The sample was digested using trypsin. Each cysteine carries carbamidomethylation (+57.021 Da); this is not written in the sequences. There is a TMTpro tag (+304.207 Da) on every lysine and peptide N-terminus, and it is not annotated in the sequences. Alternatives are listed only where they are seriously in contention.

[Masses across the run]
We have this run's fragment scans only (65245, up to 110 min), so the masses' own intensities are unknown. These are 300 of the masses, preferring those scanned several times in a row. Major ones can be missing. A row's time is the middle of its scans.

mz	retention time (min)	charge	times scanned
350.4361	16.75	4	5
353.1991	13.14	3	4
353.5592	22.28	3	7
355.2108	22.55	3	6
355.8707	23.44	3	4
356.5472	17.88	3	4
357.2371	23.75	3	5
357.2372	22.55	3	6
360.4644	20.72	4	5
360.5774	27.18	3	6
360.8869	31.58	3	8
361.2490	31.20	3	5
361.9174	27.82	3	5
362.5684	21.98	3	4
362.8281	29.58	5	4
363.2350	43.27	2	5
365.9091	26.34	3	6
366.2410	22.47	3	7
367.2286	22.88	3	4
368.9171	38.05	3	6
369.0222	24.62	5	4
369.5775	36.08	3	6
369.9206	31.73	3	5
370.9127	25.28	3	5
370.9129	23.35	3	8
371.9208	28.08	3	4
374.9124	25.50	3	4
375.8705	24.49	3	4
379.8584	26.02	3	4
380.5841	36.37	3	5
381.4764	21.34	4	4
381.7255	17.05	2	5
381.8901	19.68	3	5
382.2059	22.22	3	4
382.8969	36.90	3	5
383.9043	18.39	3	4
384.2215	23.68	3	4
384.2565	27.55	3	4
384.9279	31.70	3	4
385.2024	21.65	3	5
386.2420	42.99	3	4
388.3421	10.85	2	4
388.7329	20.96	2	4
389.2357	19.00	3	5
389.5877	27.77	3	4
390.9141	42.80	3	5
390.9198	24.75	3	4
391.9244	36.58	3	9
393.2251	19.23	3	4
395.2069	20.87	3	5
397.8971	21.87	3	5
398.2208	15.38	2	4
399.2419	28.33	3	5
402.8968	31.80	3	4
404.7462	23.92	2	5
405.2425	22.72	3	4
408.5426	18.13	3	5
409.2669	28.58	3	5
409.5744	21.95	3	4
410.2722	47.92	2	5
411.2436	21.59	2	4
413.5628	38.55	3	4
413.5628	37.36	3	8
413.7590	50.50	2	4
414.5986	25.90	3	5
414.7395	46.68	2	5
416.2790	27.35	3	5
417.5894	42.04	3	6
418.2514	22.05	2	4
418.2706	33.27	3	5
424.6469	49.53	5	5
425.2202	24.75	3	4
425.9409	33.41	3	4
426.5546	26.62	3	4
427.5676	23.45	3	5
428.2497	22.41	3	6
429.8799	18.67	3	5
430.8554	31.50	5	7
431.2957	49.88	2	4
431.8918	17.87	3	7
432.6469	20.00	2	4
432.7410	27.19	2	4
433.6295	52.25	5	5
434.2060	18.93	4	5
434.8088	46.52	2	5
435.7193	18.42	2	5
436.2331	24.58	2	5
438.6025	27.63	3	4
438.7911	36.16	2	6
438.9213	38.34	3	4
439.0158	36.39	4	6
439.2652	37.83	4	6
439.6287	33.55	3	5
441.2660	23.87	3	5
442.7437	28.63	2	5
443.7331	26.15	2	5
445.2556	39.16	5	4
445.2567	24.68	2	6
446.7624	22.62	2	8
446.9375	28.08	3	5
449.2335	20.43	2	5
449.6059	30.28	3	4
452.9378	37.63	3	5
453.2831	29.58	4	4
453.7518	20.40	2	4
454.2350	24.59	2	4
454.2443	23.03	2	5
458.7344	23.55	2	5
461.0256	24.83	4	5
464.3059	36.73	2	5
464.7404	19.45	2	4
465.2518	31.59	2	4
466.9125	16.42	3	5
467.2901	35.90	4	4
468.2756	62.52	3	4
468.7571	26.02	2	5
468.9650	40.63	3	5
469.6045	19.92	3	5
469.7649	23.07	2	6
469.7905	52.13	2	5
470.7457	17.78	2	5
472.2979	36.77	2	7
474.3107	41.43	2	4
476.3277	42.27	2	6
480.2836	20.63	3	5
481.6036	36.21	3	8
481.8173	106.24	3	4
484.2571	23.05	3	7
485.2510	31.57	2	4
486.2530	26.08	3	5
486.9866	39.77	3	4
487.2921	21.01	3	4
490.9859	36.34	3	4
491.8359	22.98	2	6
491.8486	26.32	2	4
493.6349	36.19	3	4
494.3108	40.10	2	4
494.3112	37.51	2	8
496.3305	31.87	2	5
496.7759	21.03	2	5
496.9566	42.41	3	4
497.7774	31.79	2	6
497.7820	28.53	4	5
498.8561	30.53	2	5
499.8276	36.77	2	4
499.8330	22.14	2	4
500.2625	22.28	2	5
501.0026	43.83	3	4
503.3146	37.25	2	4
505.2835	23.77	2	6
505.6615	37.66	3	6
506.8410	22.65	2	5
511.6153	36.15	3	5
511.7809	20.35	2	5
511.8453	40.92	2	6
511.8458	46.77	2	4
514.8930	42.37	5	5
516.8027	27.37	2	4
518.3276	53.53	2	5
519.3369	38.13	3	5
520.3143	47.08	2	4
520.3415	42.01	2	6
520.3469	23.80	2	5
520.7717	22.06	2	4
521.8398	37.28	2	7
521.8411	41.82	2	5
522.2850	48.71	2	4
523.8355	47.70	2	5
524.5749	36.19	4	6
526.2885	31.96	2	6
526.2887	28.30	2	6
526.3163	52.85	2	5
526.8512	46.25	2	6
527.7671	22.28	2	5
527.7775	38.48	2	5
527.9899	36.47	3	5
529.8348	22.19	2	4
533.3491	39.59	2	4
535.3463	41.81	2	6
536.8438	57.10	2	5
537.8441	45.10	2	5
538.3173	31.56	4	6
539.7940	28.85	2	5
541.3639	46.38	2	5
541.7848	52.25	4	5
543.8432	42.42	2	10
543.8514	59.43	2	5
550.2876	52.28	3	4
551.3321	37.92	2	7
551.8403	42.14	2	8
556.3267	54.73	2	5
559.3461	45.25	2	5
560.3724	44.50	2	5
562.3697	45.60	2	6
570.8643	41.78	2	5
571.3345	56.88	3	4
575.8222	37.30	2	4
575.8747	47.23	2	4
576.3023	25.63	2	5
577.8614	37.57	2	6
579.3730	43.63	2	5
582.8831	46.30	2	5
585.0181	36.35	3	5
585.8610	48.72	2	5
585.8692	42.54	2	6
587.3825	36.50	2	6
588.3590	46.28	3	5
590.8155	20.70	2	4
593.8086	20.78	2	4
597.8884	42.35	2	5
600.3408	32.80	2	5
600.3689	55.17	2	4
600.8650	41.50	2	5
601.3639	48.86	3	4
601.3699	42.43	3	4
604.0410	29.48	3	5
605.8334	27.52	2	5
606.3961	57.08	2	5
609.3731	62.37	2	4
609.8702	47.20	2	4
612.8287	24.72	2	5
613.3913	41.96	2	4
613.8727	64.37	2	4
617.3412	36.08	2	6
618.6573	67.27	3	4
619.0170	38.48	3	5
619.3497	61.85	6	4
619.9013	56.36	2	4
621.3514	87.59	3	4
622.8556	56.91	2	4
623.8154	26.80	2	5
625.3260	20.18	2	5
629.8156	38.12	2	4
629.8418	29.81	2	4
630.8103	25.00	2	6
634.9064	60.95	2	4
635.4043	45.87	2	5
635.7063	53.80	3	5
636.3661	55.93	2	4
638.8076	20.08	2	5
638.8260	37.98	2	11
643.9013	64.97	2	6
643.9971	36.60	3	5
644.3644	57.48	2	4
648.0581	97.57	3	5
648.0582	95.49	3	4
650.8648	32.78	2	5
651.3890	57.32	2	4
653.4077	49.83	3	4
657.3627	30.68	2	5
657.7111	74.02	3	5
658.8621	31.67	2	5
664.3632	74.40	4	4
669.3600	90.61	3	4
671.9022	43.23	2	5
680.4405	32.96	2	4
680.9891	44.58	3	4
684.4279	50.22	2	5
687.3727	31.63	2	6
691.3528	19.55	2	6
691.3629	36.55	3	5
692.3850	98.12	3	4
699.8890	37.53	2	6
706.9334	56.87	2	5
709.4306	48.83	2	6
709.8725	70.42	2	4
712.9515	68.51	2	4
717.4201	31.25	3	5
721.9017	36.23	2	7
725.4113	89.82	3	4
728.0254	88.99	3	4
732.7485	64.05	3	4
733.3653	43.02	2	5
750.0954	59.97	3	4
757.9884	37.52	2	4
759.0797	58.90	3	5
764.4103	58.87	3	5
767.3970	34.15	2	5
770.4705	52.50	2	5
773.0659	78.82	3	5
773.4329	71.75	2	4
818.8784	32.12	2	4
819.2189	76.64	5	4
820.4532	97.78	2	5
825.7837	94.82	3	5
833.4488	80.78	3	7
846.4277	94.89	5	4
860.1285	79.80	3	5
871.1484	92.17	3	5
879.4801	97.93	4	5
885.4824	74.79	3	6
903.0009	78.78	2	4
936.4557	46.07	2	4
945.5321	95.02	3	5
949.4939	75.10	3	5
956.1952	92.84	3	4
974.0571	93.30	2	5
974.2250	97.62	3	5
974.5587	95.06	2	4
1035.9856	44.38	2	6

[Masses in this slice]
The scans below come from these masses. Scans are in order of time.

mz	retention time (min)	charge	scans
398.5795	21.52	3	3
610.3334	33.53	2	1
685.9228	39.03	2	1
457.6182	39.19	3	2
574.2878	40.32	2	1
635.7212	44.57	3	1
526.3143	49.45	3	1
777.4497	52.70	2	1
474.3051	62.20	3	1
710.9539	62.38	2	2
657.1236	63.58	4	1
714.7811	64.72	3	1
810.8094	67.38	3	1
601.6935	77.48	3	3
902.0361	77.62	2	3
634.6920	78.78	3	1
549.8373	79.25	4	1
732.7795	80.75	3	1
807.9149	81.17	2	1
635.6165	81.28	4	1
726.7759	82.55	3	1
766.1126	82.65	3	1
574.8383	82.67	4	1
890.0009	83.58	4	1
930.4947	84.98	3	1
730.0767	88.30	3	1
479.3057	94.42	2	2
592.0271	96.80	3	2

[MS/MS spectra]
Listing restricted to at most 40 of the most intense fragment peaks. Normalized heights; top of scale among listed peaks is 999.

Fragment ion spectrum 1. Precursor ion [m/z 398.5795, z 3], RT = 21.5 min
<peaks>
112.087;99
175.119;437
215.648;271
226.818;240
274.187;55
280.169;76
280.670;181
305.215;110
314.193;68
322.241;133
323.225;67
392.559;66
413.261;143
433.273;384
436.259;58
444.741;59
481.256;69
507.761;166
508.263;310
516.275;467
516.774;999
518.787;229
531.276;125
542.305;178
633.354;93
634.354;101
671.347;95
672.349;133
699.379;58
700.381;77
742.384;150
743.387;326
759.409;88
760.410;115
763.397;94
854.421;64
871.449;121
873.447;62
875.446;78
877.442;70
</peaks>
Possible sequences: no peptide assigned

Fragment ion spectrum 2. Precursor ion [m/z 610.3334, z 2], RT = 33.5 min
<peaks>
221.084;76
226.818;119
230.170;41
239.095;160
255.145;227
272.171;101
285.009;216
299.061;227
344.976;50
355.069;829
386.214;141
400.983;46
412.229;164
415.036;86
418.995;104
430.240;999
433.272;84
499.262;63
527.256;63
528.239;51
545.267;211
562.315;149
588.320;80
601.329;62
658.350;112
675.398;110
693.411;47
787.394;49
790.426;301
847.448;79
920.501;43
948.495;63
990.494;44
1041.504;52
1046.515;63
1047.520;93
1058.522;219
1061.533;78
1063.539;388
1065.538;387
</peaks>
Possible sequences: {"IEQDGTPR": "98%"}
Fragment annotation:
| m/z | ion |
|---|---|
| 255.145 | y2-NH3 |
| 272.171 | y2 |
| 412.229 | y4-H2O |
| 430.240 | y4 |
| 527.256 | y5-H2O |
| 528.239 | y5-NH3 |
| 545.267 | y5 |
| 601.329 | prec-H2O++ |
| 675.398 | b3 |
| 790.426 | b4 |
| 847.448 | b5 |
| 920.501 | a6 |
| 948.495 | b6 |

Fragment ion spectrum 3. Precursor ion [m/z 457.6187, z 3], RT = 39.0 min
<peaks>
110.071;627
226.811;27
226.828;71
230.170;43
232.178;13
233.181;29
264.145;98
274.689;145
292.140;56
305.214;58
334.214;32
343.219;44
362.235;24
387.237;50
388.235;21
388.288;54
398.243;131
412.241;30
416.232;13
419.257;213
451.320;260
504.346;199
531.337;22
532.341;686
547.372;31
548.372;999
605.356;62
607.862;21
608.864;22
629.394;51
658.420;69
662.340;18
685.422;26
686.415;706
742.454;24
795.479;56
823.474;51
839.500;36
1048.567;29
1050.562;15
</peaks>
Possible sequences: {"GGLPGHPK": "99%"}
Fragment annotation:
| m/z | ion |
|---|---|
| 110.071 | H immonium |
| 274.689 | y2++ |
| 292.140 | int(PGH) |
| 305.214 | whole tag |
| 343.219 | y3++ |
| 362.235 | b1 |
| 412.241 | b6++ |
| 419.257 | b2 |
| 451.320 | y1 |
| 504.346 | a3 |
| 532.341 | b3 |
| 548.372 | y2 |
| 629.394 | b4 |
| 658.420 | a5 |
| 686.415 | b5 |
| 742.454 | y4 |
| 795.479 | a6 |
| 823.474 | b6 |
| 839.500 | y5 |

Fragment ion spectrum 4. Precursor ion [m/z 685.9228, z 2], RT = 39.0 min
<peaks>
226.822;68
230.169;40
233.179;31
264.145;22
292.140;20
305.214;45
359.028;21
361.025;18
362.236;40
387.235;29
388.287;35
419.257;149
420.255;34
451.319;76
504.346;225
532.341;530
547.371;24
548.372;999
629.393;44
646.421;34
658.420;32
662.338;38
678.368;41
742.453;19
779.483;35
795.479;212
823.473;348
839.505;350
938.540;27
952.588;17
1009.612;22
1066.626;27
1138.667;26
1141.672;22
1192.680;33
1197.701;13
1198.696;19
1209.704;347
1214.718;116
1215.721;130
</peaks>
The same neutral mass as scan 3, in a different charge state and at about the same time. Shared peaks include scan 3's b2, b3, b4, b6, y1, y2, y4 and y5.
Possible sequences: {"GGLPGHPK": "99%"}
Fragment annotation:
| m/z | ion |
|---|---|
| 292.140 | int(PGH) |
| 305.214 | whole tag |
| 362.236 | b1 |
| 419.257 | b2 |
| 420.255 | y5++ |
| 451.319 | y1 |
| 504.346 | a3 |
| 532.341 | b3 |
| 548.372 | y2 |
| 629.393 | b4 |
| 742.453 | y4 |
| 795.479 | a6 |
| 823.473 | b6 |
| 839.505 | y5 |
| 952.588 | y6 |
| 1009.612 | y7 |

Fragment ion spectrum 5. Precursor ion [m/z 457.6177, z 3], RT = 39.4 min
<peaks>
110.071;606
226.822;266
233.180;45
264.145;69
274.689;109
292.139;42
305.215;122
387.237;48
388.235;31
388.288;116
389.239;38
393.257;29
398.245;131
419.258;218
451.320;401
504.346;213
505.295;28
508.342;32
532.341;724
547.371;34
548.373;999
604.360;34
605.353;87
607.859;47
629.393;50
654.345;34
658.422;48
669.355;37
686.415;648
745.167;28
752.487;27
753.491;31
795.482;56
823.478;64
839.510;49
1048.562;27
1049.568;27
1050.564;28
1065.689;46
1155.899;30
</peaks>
Same neutral mass as scan 4, in a different charge state and at about the same time. The peaks in common include that scan's b2, b3, b4, b6, y1, y2 and y5.
Possible sequences: {"GGLPGHPK": "99%"}
Fragment annotation:
| m/z | ion |
|---|---|
| 110.071 | H immonium |
| 274.689 | y2++ |
| 292.139 | int(PGH) |
| 305.215 | whole tag |
| 419.258 | b2 |
| 451.320 | y1 |
| 504.346 | a3 |
| 532.341 | b3 |
| 548.373 | y2 |
| 629.393 | b4 |
| 658.422 | a5 |
| 686.415 | b5 |
| 795.482 | a6 |
| 823.478 | b6 |
| 839.510 | y5 |

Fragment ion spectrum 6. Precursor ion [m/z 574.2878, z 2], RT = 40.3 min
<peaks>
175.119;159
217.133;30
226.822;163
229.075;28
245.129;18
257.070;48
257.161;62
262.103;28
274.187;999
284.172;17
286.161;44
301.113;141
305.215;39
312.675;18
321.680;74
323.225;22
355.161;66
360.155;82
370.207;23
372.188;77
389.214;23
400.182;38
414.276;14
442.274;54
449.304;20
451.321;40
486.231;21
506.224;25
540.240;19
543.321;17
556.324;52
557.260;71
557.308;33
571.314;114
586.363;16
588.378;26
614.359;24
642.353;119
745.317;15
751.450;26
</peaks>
Possible sequences: {"HEAPFDQ": "90%"}
Fragment annotation:
| m/z | ion |
|---|---|
| 262.103 | y2 |
| 305.215 | whole tag |
| 370.207 | b4++ |
| 414.276 | a1 |
| 442.274 | b1 |
| 506.224 | y4 |
| 543.321 | a2 |
| 571.314 | b2 |
| 614.359 | a3 |
| 642.353 | b3 |

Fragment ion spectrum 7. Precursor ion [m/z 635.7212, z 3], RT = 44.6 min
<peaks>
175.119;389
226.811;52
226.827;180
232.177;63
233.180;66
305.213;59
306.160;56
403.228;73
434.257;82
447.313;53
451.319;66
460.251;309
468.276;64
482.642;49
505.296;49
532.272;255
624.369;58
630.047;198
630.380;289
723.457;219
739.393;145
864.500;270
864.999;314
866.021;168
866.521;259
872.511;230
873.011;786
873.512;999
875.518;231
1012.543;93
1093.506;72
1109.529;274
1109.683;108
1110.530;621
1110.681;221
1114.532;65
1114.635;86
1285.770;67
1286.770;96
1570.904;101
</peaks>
Possible sequences: {"KRPVLQDVADR": "40%", "something else": "60%"}
Fragment annotation:
| m/z | ion |
|---|---|
| 175.119 | y1 |
| 305.213 | whole tag |
| 447.313 | b2++ |
| 460.251 | y4 |
| 630.047 | prec-NH3+++ |
| 630.380 | prec-NH3+++ iso1 |
| 723.457 | b7++ |
| 866.021 | b10++ |
| 866.521 | b10++ iso1 |
| 1012.543 | y9 |
Further peaks fit a co-eluting peptide: YGVDEVER, charge 2, m/z 635.83; its peaks: y3 403.228, y4 532.272, b3 624.369, b4 739.393

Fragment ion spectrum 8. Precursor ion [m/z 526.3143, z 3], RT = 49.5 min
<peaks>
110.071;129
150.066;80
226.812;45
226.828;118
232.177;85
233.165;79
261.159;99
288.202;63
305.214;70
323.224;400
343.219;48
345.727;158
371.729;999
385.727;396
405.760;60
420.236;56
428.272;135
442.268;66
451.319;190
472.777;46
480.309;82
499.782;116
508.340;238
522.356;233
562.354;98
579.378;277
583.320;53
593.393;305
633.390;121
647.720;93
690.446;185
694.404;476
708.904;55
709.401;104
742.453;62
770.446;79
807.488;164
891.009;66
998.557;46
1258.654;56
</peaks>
Possible sequences: {"GISAHIDAGK": "99%"}
Fragment annotation:
| m/z | ion |
|---|---|
| 110.071 | H immonium |
| 305.214 | whole tag |
| 385.727 | b5++ |
| 442.268 | b6++ |
| 451.319 | y1 |
| 472.777 | y6++ |
| 499.782 | b7++ |
| 508.340 | y2 |
| 562.354 | b3 |
| 579.378 | y3 |
| 633.390 | b4 |
| 694.404 | y4 |
| 742.453 | a5 |
| 770.446 | b5 |
| 807.488 | y5 |
| 998.557 | b7 |

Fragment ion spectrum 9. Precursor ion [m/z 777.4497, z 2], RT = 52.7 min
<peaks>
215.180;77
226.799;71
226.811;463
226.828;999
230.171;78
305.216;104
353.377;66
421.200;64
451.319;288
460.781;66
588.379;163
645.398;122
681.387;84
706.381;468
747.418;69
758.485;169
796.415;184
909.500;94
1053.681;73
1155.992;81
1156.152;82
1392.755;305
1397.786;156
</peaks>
Possible sequences: {"TFQDLGHK": "99%"}
Fragment annotation:
| m/z | ion |
|---|---|
| 305.216 | whole tag |
| 451.319 | y1 |
| 588.379 | y2 |
| 645.398 | y3 |
| 681.387 | b3 |
| 758.485 | y4 |
| 796.415 | b4 |
| 909.500 | b5 |

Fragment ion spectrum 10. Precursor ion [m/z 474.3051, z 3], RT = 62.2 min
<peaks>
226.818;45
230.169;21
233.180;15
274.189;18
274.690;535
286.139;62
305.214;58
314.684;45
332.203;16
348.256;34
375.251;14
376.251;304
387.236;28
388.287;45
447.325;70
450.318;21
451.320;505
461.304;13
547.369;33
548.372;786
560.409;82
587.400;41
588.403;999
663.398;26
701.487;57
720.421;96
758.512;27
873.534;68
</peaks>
Possible sequences: {"AVIIGDPK": "99%"}
Fragment annotation:
| m/z | ion |
|---|---|
| 274.690 | y2++ |
| 286.139 | int(IGD) |
| 305.214 | whole tag |
| 332.203 | y3++ |
| 348.256 | a1 |
| 376.251 | b1 |
| 447.325 | a2 |
| 451.320 | y1 |
| 548.372 | y2 |
| 560.409 | a3 |
| 588.403 | b3 |
| 663.398 | y3 |
| 701.487 | b4 |
| 720.421 | y4 |
| 758.512 | b5 |
| 873.534 | b6 |

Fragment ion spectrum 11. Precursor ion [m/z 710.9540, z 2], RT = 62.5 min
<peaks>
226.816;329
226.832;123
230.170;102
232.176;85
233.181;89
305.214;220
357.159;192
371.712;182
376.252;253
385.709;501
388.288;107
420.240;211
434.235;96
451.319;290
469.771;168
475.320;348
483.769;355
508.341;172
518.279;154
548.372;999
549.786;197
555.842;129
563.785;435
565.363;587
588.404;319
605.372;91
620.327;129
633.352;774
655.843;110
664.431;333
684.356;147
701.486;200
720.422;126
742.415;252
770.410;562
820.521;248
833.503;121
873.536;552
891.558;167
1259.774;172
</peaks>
Same neutral mass as scan 10, in a different charge state and at about the same time. Recurring here: that scan's b1, b3, b4, b6, y1, y2 and y4.
Possible sequences: {"AVIIGDPK": "99%"}
Fragment annotation:
| m/z | ion |
|---|---|
| 305.214 | whole tag |
| 376.252 | b1 |
| 451.319 | y1 |
| 475.320 | b2 |
| 548.372 | y2 |
| 588.404 | b3 |
| 701.486 | b4 |
| 720.422 | y4 |
| 833.503 | y5 |
| 873.536 | b6 |

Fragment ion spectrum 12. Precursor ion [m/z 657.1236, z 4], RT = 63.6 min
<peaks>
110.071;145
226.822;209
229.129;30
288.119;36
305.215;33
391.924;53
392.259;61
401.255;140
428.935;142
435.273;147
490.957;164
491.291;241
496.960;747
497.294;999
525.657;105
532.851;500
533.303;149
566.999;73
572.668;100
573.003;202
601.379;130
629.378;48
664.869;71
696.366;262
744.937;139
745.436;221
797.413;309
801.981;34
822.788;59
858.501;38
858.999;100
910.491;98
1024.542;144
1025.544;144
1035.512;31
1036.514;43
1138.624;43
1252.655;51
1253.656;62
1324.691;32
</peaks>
Possible sequences: {"KIVDHTADINLTYSSIAR": "99%"}
Fragment annotation:
| m/z | ion |
|---|---|
| 110.071 | H immonium |
| 229.129 | y2-NH3 |
| 288.119 | int(TAD) |
| 305.215 | whole tag |
| 401.255 | b5+++ |
| 496.960 | b8+++ |
| 497.294 | b8+++ iso1 |
| 532.851 | b4++ |
| 533.303 | y5 |
| 572.668 | b10+++ |
| 573.003 | b10+++ iso1 |
| 601.379 | b5++ |
| 696.366 | y6 |
| 744.937 | b8++ |
| 745.436 | b8++ iso1 |
| 797.413 | y7 |
| 858.501 | b10++ |
| 910.491 | y8 |
| 1024.542 | y9 |
| 1025.544 | y9 iso1 |
| 1252.655 | y11 |
| 1253.656 | y11 iso1 |

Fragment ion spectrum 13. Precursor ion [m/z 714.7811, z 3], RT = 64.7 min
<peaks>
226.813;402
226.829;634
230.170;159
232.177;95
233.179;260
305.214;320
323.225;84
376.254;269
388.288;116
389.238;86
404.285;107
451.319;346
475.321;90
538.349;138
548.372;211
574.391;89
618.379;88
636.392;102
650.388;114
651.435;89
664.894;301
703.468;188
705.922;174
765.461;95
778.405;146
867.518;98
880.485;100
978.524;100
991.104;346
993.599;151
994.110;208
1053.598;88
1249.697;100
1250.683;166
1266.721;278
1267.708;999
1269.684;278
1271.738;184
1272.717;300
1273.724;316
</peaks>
Possible sequences: {"AVVLADEGISKK": "50%", "something else": "50%"}
Fragment annotation:
| m/z | ion |
|---|---|
| 305.214 | whole tag |
| 376.254 | b1 |
| 451.319 | y1 |
| 475.321 | b2 |
| 574.391 | b3 |

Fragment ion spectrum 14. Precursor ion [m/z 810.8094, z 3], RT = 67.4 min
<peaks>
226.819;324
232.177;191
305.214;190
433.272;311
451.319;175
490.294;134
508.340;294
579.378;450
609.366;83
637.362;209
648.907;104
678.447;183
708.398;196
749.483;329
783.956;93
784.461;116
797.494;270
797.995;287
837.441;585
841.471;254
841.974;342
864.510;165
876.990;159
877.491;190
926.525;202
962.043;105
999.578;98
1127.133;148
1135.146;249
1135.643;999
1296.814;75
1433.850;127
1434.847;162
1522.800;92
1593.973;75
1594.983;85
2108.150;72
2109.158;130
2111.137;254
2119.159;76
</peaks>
Possible sequences: {"QGFAEPSLKDAVAGK": "99%"}
Fragment annotation:
| m/z | ion |
|---|---|
| 305.214 | whole tag |
| 433.272 | b1 |
| 451.319 | y1 |
| 490.294 | b2 |
| 508.340 | y2 |
| 579.378 | y3 |
| 609.366 | a3 |
| 637.362 | b3 |
| 648.907 | y7++ |
| 678.447 | y4 |
| 708.398 | b4 |
| 749.483 | y5 |
| 783.956 | b9++ |
| 784.461 | b9++ iso1 |
| 797.494 | y10++ |
| 797.995 | y10++ iso1 |
| 837.441 | b5 |
| 841.471 | b10++ |
| 841.974 | b10++ iso1 |
| 864.510 | y6 |
| 876.990 | b11++ |
| 877.491 | b11++ iso1 |
| 926.525 | b12++ |
| 962.043 | b13++ |
| 999.578 | y14++ |
| 1296.814 | y7 |
| 1593.973 | y10 |
| 1594.983 | y10 iso1 |

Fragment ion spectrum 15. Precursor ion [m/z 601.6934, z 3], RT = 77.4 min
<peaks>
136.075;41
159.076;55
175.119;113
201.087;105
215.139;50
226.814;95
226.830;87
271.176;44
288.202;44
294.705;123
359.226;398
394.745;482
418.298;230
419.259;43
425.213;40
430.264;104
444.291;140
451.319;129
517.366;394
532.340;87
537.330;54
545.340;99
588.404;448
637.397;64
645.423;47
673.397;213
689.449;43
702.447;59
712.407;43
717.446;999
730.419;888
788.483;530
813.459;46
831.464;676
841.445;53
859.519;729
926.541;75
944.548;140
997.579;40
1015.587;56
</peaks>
Possible sequences: {"LVAEAALTGAGTGVIR": "99%"}
Fragment annotation:
| m/z | ion |
|---|---|
| 159.076 | int(TG) |
| 175.119 | y1 |
| 201.087 | int(AE) |
| 215.139 | int(LT) |
| 271.176 | y2-NH3 |
| 288.202 | y2 |
| 418.298 | b1 |
| 444.291 | y4 |
| 517.366 | b2 |
| 545.340 | y5 |
| 588.404 | b3 |
| 673.397 | y7 |
| 689.449 | a4 |
| 712.407 | y8-H2O |
| 717.446 | b4 |
| 730.419 | y8 |
| 788.483 | b5 |
| 813.459 | y9-H2O |
| 831.464 | y9 |
| 859.519 | b6 |
| 926.541 | y10-H2O |
| 944.548 | y10 |
| 997.579 | y11-H2O |
| 1015.587 | y11 |

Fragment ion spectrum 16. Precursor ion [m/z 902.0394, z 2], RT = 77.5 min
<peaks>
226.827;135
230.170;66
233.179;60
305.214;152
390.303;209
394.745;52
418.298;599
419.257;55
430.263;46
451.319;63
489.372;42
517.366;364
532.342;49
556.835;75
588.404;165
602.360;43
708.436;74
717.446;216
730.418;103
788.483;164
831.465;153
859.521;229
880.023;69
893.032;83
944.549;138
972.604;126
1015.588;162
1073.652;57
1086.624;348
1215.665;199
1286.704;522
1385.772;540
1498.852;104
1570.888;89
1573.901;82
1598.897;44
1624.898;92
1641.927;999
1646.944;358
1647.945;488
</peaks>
Same neutral mass as scan 15, in a different charge state and at about the same time. The peaks in common include scan 15's b3, b4, b5, b6, y8, y9, y10 and y11.
Possible sequences: {"LVAEAALTGAGTGVIR": "99%"}
Fragment annotation:
| m/z | ion |
|---|---|
| 305.214 | whole tag |
| 390.303 | a1 |
| 418.298 | b1 |
| 489.372 | a2 |
| 517.366 | b2 |
| 588.404 | b3 |
| 602.360 | y6 |
| 717.446 | b4 |
| 730.418 | y8 |
| 788.483 | b5 |
| 831.465 | y9 |
| 859.521 | b6 |
| 893.032 | prec-H2O++ |
| 944.549 | y10 |
| 972.604 | b7 |
| 1015.588 | y11 |
| 1073.652 | b8 |
| 1086.624 | y12 |
| 1215.665 | y13 |
| 1286.704 | y14 |
| 1385.772 | y15 |

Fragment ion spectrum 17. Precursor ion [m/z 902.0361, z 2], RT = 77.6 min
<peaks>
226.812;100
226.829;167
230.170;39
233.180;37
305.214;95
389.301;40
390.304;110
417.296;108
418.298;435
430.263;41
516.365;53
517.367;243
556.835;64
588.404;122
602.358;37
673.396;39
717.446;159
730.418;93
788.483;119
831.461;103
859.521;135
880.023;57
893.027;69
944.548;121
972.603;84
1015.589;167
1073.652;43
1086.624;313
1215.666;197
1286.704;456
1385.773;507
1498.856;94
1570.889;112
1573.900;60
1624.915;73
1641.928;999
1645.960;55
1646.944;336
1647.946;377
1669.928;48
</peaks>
The same neutral mass as scan 15, at another charge and at about the same time. Shared peaks include scan 15's b4, b5, b6, y7, y8, y9, y10 and y11.
Possible sequences: {"LVAEAALTGAGTGVIR": "99%"}
Fragment annotation:
| m/z | ion |
|---|---|
| 305.214 | whole tag |
| 390.304 | a1 |
| 418.298 | b1 |
| 517.367 | b2 |
| 588.404 | b3 |
| 602.358 | y6 |
| 673.396 | y7 |
| 717.446 | b4 |
| 730.418 | y8 |
| 788.483 | b5 |
| 831.461 | y9 |
| 859.521 | b6 |
| 893.027 | prec-H2O++ |
| 944.548 | y10 |
| 972.603 | b7 |
| 1015.589 | y11 |
| 1073.652 | b8 |
| 1086.624 | y12 |
| 1215.666 | y13 |
| 1286.704 | y14 |
| 1385.773 | y15 |

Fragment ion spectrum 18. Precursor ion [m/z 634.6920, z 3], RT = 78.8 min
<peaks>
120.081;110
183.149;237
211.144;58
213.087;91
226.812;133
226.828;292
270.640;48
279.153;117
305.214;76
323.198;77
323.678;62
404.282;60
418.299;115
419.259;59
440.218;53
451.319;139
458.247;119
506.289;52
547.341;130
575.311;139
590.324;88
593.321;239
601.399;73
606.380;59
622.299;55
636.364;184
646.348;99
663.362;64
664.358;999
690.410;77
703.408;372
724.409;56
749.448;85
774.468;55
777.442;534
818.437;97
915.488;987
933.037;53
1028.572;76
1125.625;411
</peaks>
Possible sequences: {"NSSALPLPDLNITSR": "99%"}
Fragment annotation:
| m/z | ion |
|---|---|
| 183.149 | int(LP-CO) |
| 211.144 | int(LP) |
| 213.087 | int(PD) |
| 305.214 | whole tag |
| 419.259 | b1 |
| 458.247 | y8++ |
| 506.289 | b2 |
| 575.311 | b3-H2O |
| 590.324 | y5 |
| 593.321 | b3 |
| 636.364 | a4 |
| 646.348 | b4-H2O |
| 664.358 | b4 |
| 703.408 | y6 |
| 749.448 | a5 |
| 777.442 | b5 |
| 818.437 | y7 |
| 915.488 | y8 |
| 1028.572 | y9 |
| 1125.625 | y10 |

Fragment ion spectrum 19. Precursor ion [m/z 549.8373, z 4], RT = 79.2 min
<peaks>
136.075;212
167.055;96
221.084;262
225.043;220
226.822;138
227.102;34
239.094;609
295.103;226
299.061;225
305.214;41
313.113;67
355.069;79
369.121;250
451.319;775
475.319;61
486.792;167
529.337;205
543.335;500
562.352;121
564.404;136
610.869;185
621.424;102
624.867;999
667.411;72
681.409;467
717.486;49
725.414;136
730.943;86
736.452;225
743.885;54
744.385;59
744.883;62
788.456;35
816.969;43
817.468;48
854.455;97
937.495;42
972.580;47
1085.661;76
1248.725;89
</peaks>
Possible sequences: {"ERVPVSIYLVN(deam)GIK": "99%"}
Fragment annotation:
| m/z | ion |
|---|---|
| 136.075 | Y immonium |
| 305.214 | whole tag |
| 451.319 | y1 |
| 486.792 | b6++ |
| 543.335 | b7++ |
| 564.404 | y2 |
| 621.424 | y3 |
| 624.867 | b8++ |
| 681.409 | b9++ |
| 730.943 | b10++ |
| 736.452 | y4 |
| 788.456 | b11++ |
| 816.969 | b12++ |
| 817.468 | b12++ iso1 |
| 972.580 | b6 |
| 1085.661 | b7 |
| 1248.725 | b8 |

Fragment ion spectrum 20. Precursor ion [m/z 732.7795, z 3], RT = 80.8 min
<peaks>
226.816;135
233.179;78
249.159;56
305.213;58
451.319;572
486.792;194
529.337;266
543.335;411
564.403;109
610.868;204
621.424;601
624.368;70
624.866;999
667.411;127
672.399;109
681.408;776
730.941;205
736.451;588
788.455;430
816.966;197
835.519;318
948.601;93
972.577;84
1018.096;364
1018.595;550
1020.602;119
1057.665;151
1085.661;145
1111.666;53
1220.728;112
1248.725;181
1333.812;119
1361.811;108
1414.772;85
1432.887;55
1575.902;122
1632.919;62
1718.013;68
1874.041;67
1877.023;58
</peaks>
The same neutral mass as scan 19, at another charge. Recurring here: scan 19's b9++, b10++, b11++, b12++, y1, y2, y3 and y4.
Possible sequences: {"ERVPVSIYLVN(deam)GIK": "99%"}
Fragment annotation:
| m/z | ion |
|---|---|
| 305.213 | whole tag |
| 451.319 | y1 |
| 486.792 | b6++ |
| 543.335 | b7++ |
| 564.403 | y2 |
| 621.424 | y3 |
| 624.866 | b8++ |
| 672.399 | b3-NH3 |
| 681.408 | b9++ |
| 730.941 | b10++ |
| 736.451 | y4 |
| 788.455 | b11++ |
| 816.966 | b12++ |
| 835.519 | y5 |
| 948.601 | y6 |
| 972.577 | b6 |
| 1057.665 | a7 |
| 1085.661 | b7 |
| 1111.666 | y7 |
| 1220.728 | a8 |
| 1248.725 | b8 |
| 1333.812 | a9 |
| 1361.811 | b9 |
| 1575.902 | b11 |
| 1632.919 | b12 |

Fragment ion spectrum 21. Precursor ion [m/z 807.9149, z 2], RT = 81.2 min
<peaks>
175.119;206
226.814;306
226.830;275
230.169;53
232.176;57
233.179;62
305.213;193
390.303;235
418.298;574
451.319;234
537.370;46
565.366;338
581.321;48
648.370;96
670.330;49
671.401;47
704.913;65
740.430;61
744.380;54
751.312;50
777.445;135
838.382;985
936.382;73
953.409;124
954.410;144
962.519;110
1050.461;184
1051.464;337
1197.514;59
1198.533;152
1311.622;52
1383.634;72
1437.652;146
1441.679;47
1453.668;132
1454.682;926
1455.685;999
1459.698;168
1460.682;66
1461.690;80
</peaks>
Possible sequences: {"LFPN(deam)ANWYER": "99%"}
Fragment annotation:
| m/z | ion |
|---|---|
| 175.119 | y1 |
| 305.213 | whole tag |
| 390.303 | a1 |
| 418.298 | b1 |
| 537.370 | a2 |
| 565.366 | b2 |
| 777.445 | b4 |
| 838.382 | y6 |
| 936.382 | y7-NH3 |
| 953.409 | y7 |
| 954.410 | y7 iso1 |
| 962.519 | b6 |
| 1050.461 | y8 |

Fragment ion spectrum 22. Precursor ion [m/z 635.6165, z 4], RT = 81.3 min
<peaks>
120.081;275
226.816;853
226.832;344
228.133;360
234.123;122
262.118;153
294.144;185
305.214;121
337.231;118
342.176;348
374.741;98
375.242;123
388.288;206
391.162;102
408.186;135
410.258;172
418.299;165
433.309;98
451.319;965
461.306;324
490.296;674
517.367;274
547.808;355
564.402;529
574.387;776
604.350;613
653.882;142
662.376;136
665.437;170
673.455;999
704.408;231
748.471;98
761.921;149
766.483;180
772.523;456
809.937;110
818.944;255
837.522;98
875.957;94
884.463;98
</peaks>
Possible sequences: {"GVLVVMNDTVLDGRDVTK": "99%"}
Fragment annotation:
| m/z | ion |
|---|---|
| 305.214 | whole tag |
| 433.309 | a2 |
| 451.319 | y1 |
| 461.306 | b2 |
| 490.296 | y6++ |
| 547.808 | y7++ |
| 574.387 | b3 |
| 604.350 | y8++ |
| 653.882 | y9++ |
| 673.455 | b4 |
| 704.408 | y10++ |
| 761.921 | y11++ |
| 772.523 | b5 |
| 809.937 | y12-H2O++ |
| 818.944 | y12++ |
| 875.957 | y13-NH3++ |
| 884.463 | y13++ |

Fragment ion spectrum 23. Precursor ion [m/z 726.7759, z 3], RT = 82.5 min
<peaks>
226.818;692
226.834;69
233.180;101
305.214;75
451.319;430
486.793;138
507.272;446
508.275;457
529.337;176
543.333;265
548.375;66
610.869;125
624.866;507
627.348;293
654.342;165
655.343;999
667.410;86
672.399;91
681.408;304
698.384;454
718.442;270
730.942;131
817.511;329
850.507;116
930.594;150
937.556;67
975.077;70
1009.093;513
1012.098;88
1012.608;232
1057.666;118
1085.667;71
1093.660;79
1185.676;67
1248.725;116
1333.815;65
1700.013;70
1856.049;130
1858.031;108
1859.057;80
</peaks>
Possible sequences: {"ERVPVSIYLVN(-nh3)GIK": "35%", "something else": "65%"}
Fragment annotation:
| m/z | ion |
|---|---|
| 305.214 | whole tag |
| 451.319 | y1 |
| 486.793 | b6++ |
| 543.333 | b7++ |
| 624.866 | b8++ |
| 672.399 | b3-NH3 |
| 681.408 | b9++ |
| 718.442 | y4 |
| 730.942 | b10++ |
| 817.511 | y5 |
| 930.594 | y6 |
| 1057.666 | a7 |
| 1085.667 | b7 |
| 1093.660 | y7 |
| 1248.725 | b8 |

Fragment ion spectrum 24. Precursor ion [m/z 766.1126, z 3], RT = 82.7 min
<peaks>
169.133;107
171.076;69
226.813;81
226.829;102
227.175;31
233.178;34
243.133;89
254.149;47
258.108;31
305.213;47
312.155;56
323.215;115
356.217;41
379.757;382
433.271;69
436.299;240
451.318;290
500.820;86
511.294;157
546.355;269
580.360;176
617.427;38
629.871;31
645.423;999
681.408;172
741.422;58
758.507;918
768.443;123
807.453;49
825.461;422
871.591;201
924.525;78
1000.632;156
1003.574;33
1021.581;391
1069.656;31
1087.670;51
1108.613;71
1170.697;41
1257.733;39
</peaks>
Possible sequences: {"GALVILESTSPVGSTEK": "99%"}
Fragment annotation:
| m/z | ion |
|---|---|
| 227.175 | int(IL) |
| 243.133 | int(LE) |
| 254.149 | int(PVG) |
| 305.213 | whole tag |
| 356.217 | int(ILE) |
| 433.271 | b2 |
| 451.318 | y1 |
| 511.294 | y7++ |
| 546.355 | b3 |
| 580.360 | y2 |
| 617.427 | a4 |
| 645.423 | b4 |
| 681.408 | y3 |
| 758.507 | b5 |
| 768.443 | y4 |
| 807.453 | y5-H2O |
| 825.461 | y5 |
| 871.591 | b6 |
| 924.525 | y6 |
| 1000.632 | b7 |
| 1003.574 | y7-H2O |
| 1021.581 | y7 |
| 1069.656 | b8-H2O |
| 1087.670 | b8 |
| 1108.613 | y8 |
| 1170.697 | b9-H2O |
| 1257.733 | b10-H2O |

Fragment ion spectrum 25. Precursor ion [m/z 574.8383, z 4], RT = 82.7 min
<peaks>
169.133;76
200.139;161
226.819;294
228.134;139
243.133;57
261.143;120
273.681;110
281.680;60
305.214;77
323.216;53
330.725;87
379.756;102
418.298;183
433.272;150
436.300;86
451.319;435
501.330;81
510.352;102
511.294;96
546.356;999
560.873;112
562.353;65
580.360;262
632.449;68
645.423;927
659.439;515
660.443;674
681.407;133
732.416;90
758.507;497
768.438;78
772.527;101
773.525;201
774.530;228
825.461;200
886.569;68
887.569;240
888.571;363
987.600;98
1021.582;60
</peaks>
Same neutral mass as scan 24, in a different charge state and at about the same time. Recurring here: scan 24's b5, y1, y2, y3, y4, y5, y7 and y7++.
Possible sequences: {"GALVILESTSPVGSTEK": "99%"}
Fragment annotation:
| m/z | ion |
|---|---|
| 243.133 | int(LE) |
| 281.680 | y2-H2O++ |
| 305.214 | whole tag |
| 433.272 | b2 |
| 451.319 | y1 |
| 511.294 | y7++ |
| 546.356 | b3 |
| 562.353 | y2-H2O |
| 580.360 | y2 |
| 645.423 | b4 |
| 681.407 | y3 |
| 758.507 | b5 |
| 768.438 | y4 |
| 825.461 | y5 |
| 1021.582 | y7 |

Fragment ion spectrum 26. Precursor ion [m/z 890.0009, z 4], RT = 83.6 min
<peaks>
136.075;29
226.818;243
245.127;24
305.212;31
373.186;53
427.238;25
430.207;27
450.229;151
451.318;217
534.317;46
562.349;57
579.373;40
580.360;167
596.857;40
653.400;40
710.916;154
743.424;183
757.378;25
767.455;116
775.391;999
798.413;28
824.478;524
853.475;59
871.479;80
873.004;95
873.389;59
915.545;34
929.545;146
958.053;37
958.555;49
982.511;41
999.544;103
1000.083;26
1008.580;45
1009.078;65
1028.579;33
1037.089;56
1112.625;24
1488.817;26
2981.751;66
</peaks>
Possible sequences: {"AGTPEKLDLNPIGTGPFQLQQYQ(deam)K": "95%"}
Fragment annotation:
| m/z | ion |
|---|---|
| 136.075 | Y immonium |
| 245.127 | int(PF) |
| 305.212 | whole tag |
| 373.186 | int(PFQ) |
| 430.207 | int(GPFQ) |
| 451.318 | y1 |
| 534.317 | b3 |
| 562.349 | y2-H2O |
| 580.360 | y2 |
| 596.857 | b6++ |
| 653.400 | b7++ |
| 710.916 | b8++ |
| 743.424 | y3 |
| 767.455 | b9++ |
| 824.478 | b10++ |
| 853.475 | y4-H2O |
| 871.479 | y4 |
| 873.004 | b11++ |
| 929.545 | b12++ |
| 958.053 | b13++ |
| 958.555 | b13++ iso1 |
| 982.511 | y5-NH3 |
| 999.544 | y5 |
| 1008.580 | b14++ |
| 1009.078 | b14++ iso1 |
| 1028.579 | b15-NH3++ |
| 1037.089 | b15++ |
| 1112.625 | y6 |

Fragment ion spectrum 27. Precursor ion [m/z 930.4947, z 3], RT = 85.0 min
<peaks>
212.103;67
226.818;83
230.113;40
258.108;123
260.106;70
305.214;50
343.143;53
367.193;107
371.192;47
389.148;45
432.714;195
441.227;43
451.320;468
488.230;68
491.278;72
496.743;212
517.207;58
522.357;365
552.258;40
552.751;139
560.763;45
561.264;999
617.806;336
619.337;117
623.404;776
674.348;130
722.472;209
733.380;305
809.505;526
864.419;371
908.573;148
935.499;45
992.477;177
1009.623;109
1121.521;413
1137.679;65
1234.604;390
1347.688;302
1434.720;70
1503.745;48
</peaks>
Possible sequences: {"GEQNMQELISSMQTVSVTAK": "99%"}
Fragment annotation:
| m/z | ion |
|---|---|
| 212.103 | int(QT-H2O) |
| 230.113 | int(QT) |
| 258.108 | int(EQ) |
| 260.106 | int(MQ) |
| 305.214 | whole tag |
| 371.192 | int(QEL) |
| 389.148 | int(MQE) |
| 451.320 | y1 |
| 491.278 | b2 |
| 522.357 | y2 |
| 619.337 | b3 |
| 623.404 | y3 |
| 722.472 | y4 |
| 733.380 | b4 |
| 809.505 | y5 |
| 864.419 | b5 |
| 908.573 | y6 |
| 992.477 | b6 |
| 1009.623 | y7 |
| 1121.521 | b7 |
| 1137.679 | y8 |
| 1234.604 | b8 |
| 1347.688 | b9 |
| 1434.720 | b10 |
| 1503.745 | b11-H2O |

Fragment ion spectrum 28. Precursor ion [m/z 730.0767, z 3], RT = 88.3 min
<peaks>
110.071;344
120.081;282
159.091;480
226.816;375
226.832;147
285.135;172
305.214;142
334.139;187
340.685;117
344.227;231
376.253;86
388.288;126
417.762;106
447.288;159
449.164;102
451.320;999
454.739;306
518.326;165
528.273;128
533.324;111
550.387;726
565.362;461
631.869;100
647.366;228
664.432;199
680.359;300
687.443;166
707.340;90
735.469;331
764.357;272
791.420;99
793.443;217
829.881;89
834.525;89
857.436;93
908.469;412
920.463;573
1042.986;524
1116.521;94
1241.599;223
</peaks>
Possible sequences: {"IDM(ox)IDFADLVAVNK": "99%"}
Fragment annotation:
| m/z | ion |
|---|---|
| 120.081 | F immonium |
| 305.214 | whole tag |
| 334.139 | int(DFA) |
| 449.164 | int(DFAD) |
| 451.320 | y1 |
| 533.324 | b2 |
| 565.362 | y2 |
| 631.869 | y9-H2O++ |
| 664.432 | y3 |
| 680.359 | b3 |
| 735.469 | y4 |
| 793.443 | b4 |
| 908.469 | b5 |
| 1241.599 | b8 |

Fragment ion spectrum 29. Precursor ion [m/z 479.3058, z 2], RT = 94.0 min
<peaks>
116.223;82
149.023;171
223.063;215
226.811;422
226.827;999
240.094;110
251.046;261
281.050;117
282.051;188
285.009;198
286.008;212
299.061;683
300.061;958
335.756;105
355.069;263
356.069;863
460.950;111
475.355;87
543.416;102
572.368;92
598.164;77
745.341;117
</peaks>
Possible sequences: not identified

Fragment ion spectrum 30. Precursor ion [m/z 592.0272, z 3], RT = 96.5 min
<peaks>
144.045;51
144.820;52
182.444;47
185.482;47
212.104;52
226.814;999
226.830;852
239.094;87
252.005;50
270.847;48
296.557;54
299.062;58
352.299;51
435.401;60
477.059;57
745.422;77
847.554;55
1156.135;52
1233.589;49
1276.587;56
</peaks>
Possible sequences: unassigned

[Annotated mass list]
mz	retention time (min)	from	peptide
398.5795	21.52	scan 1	unknown
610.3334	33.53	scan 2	IEQDGTPR
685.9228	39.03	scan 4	GGLPGHPK
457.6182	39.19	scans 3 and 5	GGLPGHPK
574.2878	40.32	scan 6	HEAPFDQ
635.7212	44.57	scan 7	KRPVLQDVADR (only a guess)
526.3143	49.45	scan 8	GISAHIDAGK
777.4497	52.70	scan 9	TFQDLGHK
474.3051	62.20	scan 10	AVIIGDPK
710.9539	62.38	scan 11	AVIIGDPK
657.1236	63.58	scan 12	KIVDHTADINLTYSSIAR
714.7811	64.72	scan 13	AVVLADEGISKK (only a guess)
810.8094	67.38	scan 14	QGFAEPSLKDAVAGK
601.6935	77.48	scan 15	LVAEAALTGAGTGVIR
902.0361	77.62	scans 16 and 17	LVAEAALTGAGTGVIR
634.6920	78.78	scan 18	NSSALPLPDLNITSR
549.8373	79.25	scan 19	ERVPVSIYLVN(deam)GIK
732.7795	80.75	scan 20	ERVPVSIYLVN(deam)GIK
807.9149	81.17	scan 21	LFPN(deam)ANWYER
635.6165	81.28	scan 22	GVLVVMNDTVLDGRDVTK
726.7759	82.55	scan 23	ERVPVSIYLVN(-nh3)GIK (only a guess)
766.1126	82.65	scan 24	GALVILESTSPVGSTEK
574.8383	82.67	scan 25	GALVILESTSPVGSTEK
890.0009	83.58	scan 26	AGTPEKLDLNPIGTGPFQLQQYQ(deam)K
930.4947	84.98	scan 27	GEQNMQELISSMQTVSVTAK
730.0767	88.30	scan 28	IDM(ox)IDFADLVAVNK
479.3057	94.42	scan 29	unknown
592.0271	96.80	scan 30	unknown